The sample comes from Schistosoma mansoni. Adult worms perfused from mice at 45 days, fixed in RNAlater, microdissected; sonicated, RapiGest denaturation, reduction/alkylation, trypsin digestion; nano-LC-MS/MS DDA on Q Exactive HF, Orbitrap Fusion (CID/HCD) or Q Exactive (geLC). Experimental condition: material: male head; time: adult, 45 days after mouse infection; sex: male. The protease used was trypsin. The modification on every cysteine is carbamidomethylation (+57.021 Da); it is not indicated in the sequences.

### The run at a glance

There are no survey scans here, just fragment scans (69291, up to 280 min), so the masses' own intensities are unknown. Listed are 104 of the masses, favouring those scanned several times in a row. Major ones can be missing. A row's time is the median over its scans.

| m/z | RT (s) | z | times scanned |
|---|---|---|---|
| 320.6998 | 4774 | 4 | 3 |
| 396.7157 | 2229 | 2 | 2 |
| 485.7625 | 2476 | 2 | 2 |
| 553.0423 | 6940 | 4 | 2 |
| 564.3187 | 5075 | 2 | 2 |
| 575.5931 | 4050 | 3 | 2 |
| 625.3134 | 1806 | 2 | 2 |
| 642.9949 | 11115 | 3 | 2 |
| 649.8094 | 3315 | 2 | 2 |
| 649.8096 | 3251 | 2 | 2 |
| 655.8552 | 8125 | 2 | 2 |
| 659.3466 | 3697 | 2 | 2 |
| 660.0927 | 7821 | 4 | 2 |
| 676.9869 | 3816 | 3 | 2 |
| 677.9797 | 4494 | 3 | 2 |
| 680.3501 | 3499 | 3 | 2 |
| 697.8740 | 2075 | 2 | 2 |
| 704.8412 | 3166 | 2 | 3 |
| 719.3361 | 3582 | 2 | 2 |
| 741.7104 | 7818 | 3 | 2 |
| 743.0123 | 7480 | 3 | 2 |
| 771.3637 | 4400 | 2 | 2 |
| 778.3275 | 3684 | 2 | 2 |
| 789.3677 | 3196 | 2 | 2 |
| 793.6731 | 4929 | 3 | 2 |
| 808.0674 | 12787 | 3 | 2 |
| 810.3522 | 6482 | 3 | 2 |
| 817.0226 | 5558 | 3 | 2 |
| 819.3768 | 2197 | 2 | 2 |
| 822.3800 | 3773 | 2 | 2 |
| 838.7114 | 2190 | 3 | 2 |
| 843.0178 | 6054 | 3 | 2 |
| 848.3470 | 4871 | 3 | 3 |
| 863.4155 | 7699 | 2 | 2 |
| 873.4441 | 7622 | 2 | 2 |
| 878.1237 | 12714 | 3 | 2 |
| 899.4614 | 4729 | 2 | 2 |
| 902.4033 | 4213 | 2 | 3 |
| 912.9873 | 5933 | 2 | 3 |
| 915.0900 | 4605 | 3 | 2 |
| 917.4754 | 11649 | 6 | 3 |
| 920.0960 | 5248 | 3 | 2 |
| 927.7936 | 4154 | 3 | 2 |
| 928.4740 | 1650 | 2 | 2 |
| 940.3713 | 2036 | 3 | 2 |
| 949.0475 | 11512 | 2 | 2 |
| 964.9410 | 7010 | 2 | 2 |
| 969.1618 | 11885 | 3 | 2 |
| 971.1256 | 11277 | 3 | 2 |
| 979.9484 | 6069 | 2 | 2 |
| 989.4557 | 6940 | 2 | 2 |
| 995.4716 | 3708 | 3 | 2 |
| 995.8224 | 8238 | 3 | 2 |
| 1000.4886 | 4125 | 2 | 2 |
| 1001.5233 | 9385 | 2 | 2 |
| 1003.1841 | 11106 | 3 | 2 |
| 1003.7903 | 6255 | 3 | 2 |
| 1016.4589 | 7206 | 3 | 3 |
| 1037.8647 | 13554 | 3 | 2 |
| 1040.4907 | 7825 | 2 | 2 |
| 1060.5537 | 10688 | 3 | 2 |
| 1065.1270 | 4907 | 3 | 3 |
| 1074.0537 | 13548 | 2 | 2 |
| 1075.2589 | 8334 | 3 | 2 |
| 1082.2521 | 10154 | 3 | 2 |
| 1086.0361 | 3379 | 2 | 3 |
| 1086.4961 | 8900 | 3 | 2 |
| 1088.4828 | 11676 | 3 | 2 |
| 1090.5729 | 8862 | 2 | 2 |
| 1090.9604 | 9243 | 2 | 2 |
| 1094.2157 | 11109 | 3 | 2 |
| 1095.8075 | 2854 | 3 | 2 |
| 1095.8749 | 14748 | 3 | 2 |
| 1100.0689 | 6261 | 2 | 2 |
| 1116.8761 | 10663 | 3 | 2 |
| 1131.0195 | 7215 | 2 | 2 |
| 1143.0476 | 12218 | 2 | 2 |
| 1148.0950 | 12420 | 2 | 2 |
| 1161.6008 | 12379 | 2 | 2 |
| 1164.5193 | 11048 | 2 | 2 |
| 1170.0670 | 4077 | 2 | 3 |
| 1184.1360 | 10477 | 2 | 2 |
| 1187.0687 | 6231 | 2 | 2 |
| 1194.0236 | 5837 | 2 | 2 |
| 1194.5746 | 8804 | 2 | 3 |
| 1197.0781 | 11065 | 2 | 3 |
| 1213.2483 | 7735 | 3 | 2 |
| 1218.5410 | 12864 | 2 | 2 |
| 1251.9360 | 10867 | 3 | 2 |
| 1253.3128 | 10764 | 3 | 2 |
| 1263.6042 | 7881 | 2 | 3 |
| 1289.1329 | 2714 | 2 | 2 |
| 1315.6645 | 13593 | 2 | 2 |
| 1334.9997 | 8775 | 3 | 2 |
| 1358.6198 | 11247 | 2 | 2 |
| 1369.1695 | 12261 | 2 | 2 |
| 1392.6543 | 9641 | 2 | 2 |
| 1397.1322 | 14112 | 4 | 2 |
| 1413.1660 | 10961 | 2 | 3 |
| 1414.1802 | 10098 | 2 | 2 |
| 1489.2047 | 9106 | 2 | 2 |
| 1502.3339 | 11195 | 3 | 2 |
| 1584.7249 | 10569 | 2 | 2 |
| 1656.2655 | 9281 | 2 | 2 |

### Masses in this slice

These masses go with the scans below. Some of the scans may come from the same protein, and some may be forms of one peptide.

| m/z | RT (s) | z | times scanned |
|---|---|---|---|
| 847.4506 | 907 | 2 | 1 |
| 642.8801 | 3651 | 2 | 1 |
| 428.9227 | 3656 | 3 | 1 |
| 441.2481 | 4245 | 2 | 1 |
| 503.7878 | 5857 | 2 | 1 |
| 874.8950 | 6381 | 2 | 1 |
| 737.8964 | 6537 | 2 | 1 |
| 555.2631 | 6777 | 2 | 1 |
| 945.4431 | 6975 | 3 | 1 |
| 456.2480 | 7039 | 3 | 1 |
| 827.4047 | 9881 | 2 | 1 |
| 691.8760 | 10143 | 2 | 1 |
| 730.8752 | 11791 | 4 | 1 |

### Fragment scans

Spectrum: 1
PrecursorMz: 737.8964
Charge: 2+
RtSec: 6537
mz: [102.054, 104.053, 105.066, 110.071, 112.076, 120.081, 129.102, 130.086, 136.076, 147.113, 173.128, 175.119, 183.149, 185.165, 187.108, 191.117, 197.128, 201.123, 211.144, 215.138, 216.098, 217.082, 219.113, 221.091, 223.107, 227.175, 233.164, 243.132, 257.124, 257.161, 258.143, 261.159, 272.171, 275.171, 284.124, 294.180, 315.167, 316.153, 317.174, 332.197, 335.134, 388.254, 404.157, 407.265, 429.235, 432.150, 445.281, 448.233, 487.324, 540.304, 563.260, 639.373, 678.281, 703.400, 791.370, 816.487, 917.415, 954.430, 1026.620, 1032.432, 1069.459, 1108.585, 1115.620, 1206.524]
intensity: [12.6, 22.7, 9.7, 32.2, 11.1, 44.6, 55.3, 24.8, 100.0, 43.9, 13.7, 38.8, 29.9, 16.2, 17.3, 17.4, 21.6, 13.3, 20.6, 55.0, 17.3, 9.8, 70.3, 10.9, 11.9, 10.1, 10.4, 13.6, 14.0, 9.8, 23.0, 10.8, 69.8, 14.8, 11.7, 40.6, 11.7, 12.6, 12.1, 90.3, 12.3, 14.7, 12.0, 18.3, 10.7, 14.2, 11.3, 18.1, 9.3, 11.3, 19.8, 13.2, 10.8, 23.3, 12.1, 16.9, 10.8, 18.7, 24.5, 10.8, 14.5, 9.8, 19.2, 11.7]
Rank 1: YGNNPLLSEVIQK
Reliability: very strong, 99%
Explained peaks: 136.08 (immonium Y) | 129.10 (y1-H2O) | 147.11 (y1) | 130.09 (y1-NH3) | 1026.62 (y9) | 703.40 (y6) | 258.14 (y2-NH3) | 816.49 (y7) | 275.17 (y2) | 388.25 (y3) | 432.15 (b4-NH3) | 639.37 (internal PLLSEV) | 102.05 (immonium E) | 335.13 (b3) | 540.30 (internal PLLSE) | 221.09 (b2) | 429.24 (internal LSEV) | 257.16 (y2-H2O) | 487.32 (y4)

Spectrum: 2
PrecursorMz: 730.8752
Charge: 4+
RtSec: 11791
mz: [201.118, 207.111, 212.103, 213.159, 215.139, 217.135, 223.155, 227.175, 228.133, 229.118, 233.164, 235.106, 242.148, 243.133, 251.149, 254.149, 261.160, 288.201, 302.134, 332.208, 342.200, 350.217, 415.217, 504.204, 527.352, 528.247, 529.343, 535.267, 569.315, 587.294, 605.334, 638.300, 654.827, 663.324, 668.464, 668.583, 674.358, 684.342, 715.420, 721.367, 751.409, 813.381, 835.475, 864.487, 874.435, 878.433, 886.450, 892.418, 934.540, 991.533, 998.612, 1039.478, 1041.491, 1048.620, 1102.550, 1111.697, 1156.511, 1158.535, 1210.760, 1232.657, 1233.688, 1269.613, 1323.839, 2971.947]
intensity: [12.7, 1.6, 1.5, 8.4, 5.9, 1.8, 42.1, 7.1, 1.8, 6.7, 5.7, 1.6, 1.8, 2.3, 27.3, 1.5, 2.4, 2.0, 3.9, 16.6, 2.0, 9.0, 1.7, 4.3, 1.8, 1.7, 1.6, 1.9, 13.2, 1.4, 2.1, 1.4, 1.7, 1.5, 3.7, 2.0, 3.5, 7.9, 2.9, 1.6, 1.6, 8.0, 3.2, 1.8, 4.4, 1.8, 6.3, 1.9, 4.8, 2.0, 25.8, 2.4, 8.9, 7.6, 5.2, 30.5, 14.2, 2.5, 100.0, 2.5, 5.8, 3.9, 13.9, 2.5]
Rank 1: VISDVIQM[+15.9949]LHNASLIIDDIEDGSHLR selected as M+1
Reliability: weak, 50%
Alternative assignments: VISDVIQM[+15.9949]LHN[+0.9840]ASLIIDDIEDGSHLR [very weak, 25%]; VISDVIQ[+0.9840]M[+15.9949]LHNASLIIDDIEDGSHLR [very weak, 10%]
Explained peaks (first sequence): 1156.51 (y10) | 569.32 (y5) | 1041.49 (y9) | 213.16 (b2) | 813.38 (y7) | 684.34 (y6) | 1269.61 (y11) | 288.20 (y2) | 415.22 (b4)

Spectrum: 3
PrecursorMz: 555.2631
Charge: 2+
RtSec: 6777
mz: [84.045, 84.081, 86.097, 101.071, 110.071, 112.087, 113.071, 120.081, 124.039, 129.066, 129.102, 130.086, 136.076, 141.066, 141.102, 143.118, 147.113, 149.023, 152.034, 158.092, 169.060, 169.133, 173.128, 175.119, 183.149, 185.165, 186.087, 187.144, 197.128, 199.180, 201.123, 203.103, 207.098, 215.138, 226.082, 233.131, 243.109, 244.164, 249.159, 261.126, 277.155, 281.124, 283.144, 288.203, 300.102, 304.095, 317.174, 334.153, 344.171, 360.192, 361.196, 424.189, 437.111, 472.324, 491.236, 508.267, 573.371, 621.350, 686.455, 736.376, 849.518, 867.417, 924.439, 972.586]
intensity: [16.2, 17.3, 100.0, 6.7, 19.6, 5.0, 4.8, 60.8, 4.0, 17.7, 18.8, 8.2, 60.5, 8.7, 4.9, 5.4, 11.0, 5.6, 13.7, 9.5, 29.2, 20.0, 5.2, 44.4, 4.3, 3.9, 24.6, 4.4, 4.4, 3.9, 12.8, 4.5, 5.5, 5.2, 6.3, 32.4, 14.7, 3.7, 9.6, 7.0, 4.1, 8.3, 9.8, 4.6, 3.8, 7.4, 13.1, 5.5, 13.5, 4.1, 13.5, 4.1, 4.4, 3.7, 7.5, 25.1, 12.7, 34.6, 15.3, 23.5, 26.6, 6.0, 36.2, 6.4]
Rank 1: GQGMDIFWR
Reliability: very strong, 99%
Explained peaks: 86.10 (immonium L/I) | 120.08 (immonium F) | 175.12 (y1) | 924.44 (y7) | 621.35 (y4) | 169.06 (b2-NH3) | 508.27 (y3) | 186.09 (b2) | 736.38 (y5) | 84.05 (immonium Q-NH3) | 243.11 (b3) | 344.17 (y2-NH3) | 361.20 (y2) | 158.09 (a2) | 491.24 (y3-NH3) | 304.10 (internal GMD) | 101.07 (immonium Q) | 226.08 (b3-NH3) | 867.42 (y6) | 334.15 (internal FW) | 112.09 (immonium R-NH3)

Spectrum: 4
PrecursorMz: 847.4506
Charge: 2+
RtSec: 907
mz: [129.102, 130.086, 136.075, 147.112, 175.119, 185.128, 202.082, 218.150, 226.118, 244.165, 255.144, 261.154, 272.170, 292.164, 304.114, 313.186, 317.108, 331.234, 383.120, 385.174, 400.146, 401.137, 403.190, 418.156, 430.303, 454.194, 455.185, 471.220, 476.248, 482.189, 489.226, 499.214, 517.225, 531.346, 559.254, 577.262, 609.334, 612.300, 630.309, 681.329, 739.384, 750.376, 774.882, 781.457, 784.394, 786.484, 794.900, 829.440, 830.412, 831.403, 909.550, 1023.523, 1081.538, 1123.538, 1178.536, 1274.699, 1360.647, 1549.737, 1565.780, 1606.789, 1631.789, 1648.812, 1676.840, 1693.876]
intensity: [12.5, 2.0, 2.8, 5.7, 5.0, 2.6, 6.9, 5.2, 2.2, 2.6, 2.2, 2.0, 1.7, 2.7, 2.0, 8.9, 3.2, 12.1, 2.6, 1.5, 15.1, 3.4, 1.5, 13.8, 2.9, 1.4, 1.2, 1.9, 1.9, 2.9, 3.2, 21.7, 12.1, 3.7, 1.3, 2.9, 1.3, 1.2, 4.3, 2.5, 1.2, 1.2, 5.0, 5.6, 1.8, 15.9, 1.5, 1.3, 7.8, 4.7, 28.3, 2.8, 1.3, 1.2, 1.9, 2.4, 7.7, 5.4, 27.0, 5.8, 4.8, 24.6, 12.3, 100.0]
Rank 1: not identified

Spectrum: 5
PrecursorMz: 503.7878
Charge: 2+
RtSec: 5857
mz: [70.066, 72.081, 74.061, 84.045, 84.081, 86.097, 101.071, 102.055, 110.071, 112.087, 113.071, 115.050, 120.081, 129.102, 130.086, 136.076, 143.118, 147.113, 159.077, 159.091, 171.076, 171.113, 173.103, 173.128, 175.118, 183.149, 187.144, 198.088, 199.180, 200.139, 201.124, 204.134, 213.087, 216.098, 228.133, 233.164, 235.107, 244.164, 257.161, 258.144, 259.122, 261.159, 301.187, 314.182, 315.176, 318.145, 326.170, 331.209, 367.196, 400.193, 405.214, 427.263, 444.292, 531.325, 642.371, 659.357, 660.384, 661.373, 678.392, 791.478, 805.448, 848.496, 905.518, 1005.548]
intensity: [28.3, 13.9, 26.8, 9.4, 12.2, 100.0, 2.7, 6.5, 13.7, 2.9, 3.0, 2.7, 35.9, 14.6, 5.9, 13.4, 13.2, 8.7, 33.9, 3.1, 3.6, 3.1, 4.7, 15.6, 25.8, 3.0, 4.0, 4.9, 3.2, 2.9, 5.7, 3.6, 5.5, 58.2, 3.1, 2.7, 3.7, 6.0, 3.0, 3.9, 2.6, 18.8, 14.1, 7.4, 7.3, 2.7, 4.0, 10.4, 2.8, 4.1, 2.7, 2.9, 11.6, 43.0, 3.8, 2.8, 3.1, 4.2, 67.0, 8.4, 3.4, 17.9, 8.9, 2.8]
Rank 1: TGGLFSLGVR
Reliability: very strong, 99%
Explained peaks: 86.10 (immonium L/I) | 678.39 (y6) | 216.10 (b3) | 531.33 (y5) | 120.08 (immonium F) | 159.08 (b2) | 74.06 (a1) | 175.12 (y1) | 261.16 (internal LF) | 848.50 (y8) | 173.13 (internal SL-CO) | 72.08 (immonium V) | 143.12 (internal GL-CO) | 444.29 (y4) | 331.21 (y3) | 905.52 (y9) | 791.48 (y7) | 314.18 (y3-NH3) | 201.12 (internal SL) | 198.09 (b3-H2O) | 258.14 (internal SLG) | 235.11 (internal FS) | 228.13 (internal GGL) | 171.11 (internal GL) | 660.38 (y6-H2O) | 257.16 (y2-NH3) | 112.09 (immonium R-NH3) | 427.26 (y4-NH3) | 405.21 (internal GLFS) | 233.16 (internal LF-CO) | 115.05 (internal GG)

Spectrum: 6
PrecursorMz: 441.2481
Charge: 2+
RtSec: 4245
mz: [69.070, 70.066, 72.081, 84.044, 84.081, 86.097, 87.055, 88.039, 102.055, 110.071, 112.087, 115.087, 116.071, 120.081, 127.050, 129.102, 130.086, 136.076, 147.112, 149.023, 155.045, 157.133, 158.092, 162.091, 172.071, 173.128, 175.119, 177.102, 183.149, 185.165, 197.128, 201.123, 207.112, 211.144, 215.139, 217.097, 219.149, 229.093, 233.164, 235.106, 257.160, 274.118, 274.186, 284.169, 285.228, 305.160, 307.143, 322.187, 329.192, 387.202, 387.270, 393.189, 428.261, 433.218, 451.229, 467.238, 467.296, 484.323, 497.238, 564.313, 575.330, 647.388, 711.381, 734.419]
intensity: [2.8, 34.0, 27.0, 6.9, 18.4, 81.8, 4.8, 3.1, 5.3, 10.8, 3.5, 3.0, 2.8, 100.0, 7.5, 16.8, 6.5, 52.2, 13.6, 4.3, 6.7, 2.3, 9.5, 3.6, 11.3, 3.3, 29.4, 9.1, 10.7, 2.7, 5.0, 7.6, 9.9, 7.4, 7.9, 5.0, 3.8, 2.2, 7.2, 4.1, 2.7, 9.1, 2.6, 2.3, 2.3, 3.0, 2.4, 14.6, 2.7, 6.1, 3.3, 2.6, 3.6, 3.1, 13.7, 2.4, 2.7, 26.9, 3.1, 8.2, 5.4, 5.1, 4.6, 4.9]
Rank 1: FSYPIVR
Reliability: very strong, 99%
Explained peaks: 120.08 (immonium F) | 86.10 (immonium L/I) | 136.08 (immonium Y) | 70.07 (immonium P) | 175.12 (y1) | 72.08 (immonium V) | 484.32 (y4) | 183.15 (internal PI-CO) | 207.11 (a2) | 158.09 (y1-NH3) | 211.14 (internal PI) | 647.39 (y5) | 217.10 (b2-H2O) | 734.42 (y6) | 235.11 (b2) | 112.09 (immonium R-NH3) | 387.27 (y3) | 257.16 (y2-NH3) | 467.30 (y4-NH3) | 274.19 (y2)

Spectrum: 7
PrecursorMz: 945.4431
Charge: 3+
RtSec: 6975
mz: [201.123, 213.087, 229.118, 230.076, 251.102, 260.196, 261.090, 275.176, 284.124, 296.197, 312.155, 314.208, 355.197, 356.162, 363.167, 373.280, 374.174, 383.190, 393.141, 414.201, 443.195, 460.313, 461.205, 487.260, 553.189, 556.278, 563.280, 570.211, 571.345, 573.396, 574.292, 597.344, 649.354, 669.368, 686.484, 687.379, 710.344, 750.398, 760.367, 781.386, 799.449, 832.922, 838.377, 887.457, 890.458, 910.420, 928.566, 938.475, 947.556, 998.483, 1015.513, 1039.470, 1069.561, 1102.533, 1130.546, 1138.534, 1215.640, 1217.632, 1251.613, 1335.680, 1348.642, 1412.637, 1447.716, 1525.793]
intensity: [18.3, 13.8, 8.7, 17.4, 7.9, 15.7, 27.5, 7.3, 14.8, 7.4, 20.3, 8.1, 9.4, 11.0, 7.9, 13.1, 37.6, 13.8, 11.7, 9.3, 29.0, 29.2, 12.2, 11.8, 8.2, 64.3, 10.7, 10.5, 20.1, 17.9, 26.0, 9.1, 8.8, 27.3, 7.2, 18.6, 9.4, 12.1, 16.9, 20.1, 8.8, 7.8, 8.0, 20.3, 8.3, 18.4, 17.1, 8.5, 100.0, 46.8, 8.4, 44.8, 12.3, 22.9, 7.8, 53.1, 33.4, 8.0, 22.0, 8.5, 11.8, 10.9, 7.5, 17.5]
Rank 1: AINDYPDDNQVM[+15.9949]NILSQHTTNSSLK
Reliability: strong, 90%
Explained peaks: 998.48 (y9-NH3) | 1215.64 (y11) | 1102.53 (y10) | 887.46 (y8) | 1525.79 (y14-CH4SO) | 260.20 (y2) | 750.40 (y7) | 414.20 (b4) | 649.35 (y6) | 1015.51 (y9)

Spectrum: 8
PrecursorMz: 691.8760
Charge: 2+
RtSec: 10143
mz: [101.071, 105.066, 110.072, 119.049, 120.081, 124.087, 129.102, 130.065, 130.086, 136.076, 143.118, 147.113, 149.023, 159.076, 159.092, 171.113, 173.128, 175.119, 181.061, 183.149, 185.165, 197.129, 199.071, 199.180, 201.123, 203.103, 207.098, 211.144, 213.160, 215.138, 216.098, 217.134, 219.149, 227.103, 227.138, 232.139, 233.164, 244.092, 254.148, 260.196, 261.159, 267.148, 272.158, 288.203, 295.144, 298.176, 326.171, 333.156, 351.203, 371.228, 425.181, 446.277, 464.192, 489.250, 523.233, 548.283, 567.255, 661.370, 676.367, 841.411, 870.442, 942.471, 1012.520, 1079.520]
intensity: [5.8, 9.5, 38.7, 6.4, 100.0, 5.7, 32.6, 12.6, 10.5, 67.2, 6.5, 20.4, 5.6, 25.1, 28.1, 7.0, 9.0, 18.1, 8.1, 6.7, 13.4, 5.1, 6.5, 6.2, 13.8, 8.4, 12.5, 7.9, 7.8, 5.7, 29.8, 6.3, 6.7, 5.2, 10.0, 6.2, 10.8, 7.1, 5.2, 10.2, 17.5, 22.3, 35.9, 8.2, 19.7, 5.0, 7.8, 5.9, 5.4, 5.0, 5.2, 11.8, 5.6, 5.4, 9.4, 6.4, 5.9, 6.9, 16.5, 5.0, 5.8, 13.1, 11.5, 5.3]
Rank 1: SALVAAFNYWLK
Reliability: very strong, 99%
Explained peaks: 120.08 (immonium F) | 136.08 (immonium Y) | 272.16 (b3) | 129.10 (y1-H2O) | 159.09 (immonium W) | 159.08 (b2) | 147.11 (y1) | 446.28 (y3) | 1012.52 (y8) | 130.09 (y1-NH3) | 260.20 (y2) | 333.16 (internal AFN) | 870.44 (y6) | 464.19 (internal NYW) | 254.15 (b3-H2O) | 425.18 (internal FNY) | 371.23 (b4)

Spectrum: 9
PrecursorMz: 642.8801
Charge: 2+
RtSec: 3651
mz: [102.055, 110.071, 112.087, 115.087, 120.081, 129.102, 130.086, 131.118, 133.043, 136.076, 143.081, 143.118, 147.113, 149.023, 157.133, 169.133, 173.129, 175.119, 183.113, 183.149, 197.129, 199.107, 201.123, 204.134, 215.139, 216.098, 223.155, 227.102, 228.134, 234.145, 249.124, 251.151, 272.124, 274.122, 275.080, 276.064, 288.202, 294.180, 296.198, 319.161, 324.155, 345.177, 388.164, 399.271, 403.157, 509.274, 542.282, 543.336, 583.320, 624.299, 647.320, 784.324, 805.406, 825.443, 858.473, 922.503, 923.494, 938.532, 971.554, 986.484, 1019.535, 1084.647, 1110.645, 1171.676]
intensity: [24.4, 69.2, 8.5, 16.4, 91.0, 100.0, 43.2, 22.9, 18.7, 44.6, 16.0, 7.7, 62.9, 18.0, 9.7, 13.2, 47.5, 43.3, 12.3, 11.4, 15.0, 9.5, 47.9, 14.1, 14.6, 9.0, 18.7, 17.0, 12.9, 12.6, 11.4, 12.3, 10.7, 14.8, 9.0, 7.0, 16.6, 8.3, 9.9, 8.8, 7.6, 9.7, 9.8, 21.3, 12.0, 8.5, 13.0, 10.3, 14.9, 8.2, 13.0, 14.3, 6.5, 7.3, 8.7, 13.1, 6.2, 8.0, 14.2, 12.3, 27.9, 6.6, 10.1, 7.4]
Rank 1: LSLLERPETVK
Reliability: very strong, 99%
Explained peaks: 129.10 (y1-H2O) | 147.11 (y1) | 201.12 (b2) | 173.13 (a2) | 130.09 (y1-NH3) | 102.06 (immonium E) | 971.55 (y8) | 183.11 (b2-H2O) | 296.20 (b3-H2O) | 858.47 (y7) | 112.09 (immonium R-NH3) | 938.53 (b8) | 1171.68 (y10) | 1084.65 (y9)

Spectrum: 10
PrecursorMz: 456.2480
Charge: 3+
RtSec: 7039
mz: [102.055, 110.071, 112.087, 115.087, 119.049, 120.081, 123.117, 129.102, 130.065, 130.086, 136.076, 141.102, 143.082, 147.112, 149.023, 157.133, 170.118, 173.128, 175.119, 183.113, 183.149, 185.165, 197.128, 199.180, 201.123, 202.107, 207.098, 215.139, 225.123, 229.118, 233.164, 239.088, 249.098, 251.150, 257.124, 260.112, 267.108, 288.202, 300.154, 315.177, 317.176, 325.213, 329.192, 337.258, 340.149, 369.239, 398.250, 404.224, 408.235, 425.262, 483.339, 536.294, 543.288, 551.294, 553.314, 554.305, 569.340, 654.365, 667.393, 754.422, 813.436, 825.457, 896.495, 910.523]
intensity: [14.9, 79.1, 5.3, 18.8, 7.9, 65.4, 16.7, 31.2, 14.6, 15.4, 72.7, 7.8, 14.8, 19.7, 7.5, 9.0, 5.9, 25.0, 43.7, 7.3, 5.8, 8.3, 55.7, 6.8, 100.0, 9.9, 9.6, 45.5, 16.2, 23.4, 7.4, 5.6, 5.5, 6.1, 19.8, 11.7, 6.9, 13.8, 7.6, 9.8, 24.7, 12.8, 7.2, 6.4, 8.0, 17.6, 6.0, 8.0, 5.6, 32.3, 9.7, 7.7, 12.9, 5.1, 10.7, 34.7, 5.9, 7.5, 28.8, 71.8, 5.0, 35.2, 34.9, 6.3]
Rank 1: EIDIAASLEHLR
Reliability: very strong, 99%
Explained peaks: 110.07 (immonium H) | 754.42 (y6) | 215.14 (a2) | 175.12 (y1) | 825.46 (y7) | 896.50 (y8) | 554.31 (y4) | 425.26 (y3) | 667.39 (y5) | 225.12 (b2-H2O) | 102.06 (a1) | 288.20 (y2) | 340.15 (b3-H2O) | 404.22 (y7-H2O(2+)) | 536.29 (y4-H2O) | 300.15 (internal DIA) | 408.24 (y3-NH3) | 112.09 (immonium R-NH3) | 813.44 (b8)

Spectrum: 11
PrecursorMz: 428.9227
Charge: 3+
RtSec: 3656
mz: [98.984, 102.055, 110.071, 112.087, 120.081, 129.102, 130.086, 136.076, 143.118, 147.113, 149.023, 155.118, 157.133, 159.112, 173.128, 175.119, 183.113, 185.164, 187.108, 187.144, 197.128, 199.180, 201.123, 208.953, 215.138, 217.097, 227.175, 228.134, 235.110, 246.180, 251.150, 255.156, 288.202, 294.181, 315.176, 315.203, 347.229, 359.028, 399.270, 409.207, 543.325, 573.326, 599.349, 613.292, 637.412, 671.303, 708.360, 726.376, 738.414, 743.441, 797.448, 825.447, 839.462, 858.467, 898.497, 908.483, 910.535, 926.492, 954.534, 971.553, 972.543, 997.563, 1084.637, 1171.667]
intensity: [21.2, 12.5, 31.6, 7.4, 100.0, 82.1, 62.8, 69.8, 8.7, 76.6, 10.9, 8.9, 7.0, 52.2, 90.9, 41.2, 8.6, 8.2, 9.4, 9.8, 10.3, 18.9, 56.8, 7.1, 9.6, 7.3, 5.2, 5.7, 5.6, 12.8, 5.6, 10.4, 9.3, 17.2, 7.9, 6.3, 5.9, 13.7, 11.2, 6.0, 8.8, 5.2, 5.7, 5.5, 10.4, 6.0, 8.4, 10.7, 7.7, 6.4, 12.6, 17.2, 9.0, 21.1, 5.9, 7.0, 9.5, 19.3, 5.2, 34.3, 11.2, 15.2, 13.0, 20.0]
Same neutral mass as scan 9, at another charge and at about the same time. The peaks in common include scan 9's b2, y1, y7, y8, y9 and y10.
Rank 1: LSLLERPETVK
Reliability: very strong, 99%
Explained peaks: 173.13 (a2) | 129.10 (y1-H2O) | 147.11 (y1) | 130.09 (y1-NH3) | 201.12 (b2) | 971.55 (y8) | 858.47 (y7) | 1171.67 (y10) | 1084.64 (y9) | 246.18 (y2) | 102.06 (immonium E) | 183.11 (b2-H2O) | 112.09 (immonium R-NH3) | 347.23 (y3) | 573.33 (y5)

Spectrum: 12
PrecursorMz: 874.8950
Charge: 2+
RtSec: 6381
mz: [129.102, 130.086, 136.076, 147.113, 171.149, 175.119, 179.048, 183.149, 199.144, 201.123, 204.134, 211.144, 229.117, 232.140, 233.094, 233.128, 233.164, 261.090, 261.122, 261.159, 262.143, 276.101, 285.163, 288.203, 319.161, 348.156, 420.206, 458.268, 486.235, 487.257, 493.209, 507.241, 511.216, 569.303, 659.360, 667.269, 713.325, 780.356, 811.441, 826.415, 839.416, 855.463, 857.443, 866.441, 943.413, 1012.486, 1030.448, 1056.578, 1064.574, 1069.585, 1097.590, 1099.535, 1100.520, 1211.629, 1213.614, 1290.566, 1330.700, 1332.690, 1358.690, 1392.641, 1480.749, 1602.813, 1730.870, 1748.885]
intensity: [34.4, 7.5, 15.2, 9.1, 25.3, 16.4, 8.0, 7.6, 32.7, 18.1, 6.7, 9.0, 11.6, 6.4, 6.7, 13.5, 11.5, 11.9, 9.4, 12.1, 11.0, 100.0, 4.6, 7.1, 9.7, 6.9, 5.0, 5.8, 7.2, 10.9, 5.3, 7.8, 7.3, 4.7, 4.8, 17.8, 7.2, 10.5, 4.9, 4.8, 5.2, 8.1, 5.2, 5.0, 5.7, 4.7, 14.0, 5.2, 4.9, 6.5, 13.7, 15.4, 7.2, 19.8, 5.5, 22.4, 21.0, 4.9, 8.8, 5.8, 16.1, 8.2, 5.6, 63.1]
Rank 1: VVMEPYSYICSTN[+0.9840]GK
Reliability: very strong, 99%
Explained peaks: 129.10 (y1-H2O) | 199.14 (b2) | 171.15 (a2) | 1290.57 (y11) | 667.27 (y6) | 136.08 (immonium Y) | 1030.45 (y9) | 780.36 (y7) | 319.16 (y3) | 147.11 (y1) | 507.24 (y5) | 130.09 (y1-NH3) | 511.22 (internal PYSY) | 348.16 (internal PYS) | 204.13 (y2) | 943.41 (y8) | 420.21 (y4)

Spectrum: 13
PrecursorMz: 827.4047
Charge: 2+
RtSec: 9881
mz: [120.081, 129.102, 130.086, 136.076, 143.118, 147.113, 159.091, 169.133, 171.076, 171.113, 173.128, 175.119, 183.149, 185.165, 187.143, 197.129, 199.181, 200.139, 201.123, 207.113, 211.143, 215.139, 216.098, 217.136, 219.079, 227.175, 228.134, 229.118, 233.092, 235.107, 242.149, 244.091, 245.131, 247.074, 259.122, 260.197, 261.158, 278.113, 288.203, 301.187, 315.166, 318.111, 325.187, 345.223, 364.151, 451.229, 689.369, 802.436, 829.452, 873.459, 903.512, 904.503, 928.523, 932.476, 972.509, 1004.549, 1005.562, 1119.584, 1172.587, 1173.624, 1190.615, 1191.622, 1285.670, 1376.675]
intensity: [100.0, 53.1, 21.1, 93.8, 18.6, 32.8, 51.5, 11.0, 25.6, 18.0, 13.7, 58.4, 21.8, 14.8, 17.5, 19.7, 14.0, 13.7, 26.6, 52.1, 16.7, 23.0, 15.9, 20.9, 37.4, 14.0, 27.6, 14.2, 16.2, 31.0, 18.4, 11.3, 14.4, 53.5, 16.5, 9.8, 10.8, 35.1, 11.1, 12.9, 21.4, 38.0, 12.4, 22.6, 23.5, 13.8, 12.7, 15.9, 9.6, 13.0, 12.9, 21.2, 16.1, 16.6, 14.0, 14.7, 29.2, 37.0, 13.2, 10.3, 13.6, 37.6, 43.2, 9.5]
Rank 1: YNWADTTLQCLLR
Reliability: very strong, 99%
Explained peaks: 136.08 (immonium Y) | 175.12 (y1) | 159.09 (immonium W) | 1119.58 (y9) | 278.11 (b2) | 1004.55 (y8) | 1190.62 (y10) | 1172.59 (y10-H2O) | 903.51 (y7) | 689.37 (y5) | 288.20 (y2) | 1376.68 (y11)

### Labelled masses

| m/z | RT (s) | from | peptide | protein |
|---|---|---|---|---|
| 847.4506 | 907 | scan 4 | not assigned | - |
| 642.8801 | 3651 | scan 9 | LSLLERPETVK | Putative geranylgeranyl pyrophosphate synthase (G4VP93) |
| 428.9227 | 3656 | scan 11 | LSLLERPETVK | Putative geranylgeranyl pyrophosphate synthase (G4VP93) |
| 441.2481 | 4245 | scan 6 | FSYPIVR | Putative geranylgeranyl pyrophosphate synthase (G4VP93) |
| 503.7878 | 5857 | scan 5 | TGGLFSLGVR | Putative geranylgeranyl pyrophosphate synthase (G4VP93) |
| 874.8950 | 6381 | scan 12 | VVMEPYSYICSTN[+0.9840]GK | Putative geranylgeranyl pyrophosphate synthase (G4VP93) |
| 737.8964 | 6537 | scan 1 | YGNNPLLSEVIQK | Putative geranylgeranyl pyrophosphate synthase (G4VP93) |
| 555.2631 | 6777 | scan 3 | GQGMDIFWR | Putative geranylgeranyl pyrophosphate synthase (G4VP93) |
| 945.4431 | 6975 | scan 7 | AINDYPDDNQVM[+15.9949]NILSQHTTNSSLK | Putative geranylgeranyl pyrophosphate synthase (G4VP93) |
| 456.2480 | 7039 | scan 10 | EIDIAASLEHLR | Putative receptor protein tyrosine phosphatase n,(Ia2) (A0A3Q0KPQ9) |
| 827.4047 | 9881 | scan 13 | YNWADTTLQCLLR | Putative receptor protein tyrosine phosphatase n,(Ia2) (A0A3Q0KPQ9) |
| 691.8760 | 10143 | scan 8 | SALVAAFNYWLK | Putative geranylgeranyl pyrophosphate synthase (G4VP93) |
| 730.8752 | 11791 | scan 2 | VISDVIQM[+15.9949]LHNASLIIDDIEDGSHLR selected as M+1 (modification uncertain) | Putative geranylgeranyl pyrophosphate synthase (G4VP93) |

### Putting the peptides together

- Scans 1, 2, 3, 5, 6, 7, 8, 9, 11 and 12: 9 peptides of Putative geranylgeranyl pyrophosphate synthase (G4VP93). These scans cover residues 17-31, 35-46, 54-79, 109-119, 131-139, 158-167, 219-250 and 284-296 of its 338 residues.
- Scans 10 and 13: 2 peptides of Putative receptor protein tyrosine phosphatase n,(Ia2) (A0A3Q0KPQ9). These scans cover residues 77-89 and 763-774 of its 806 residues.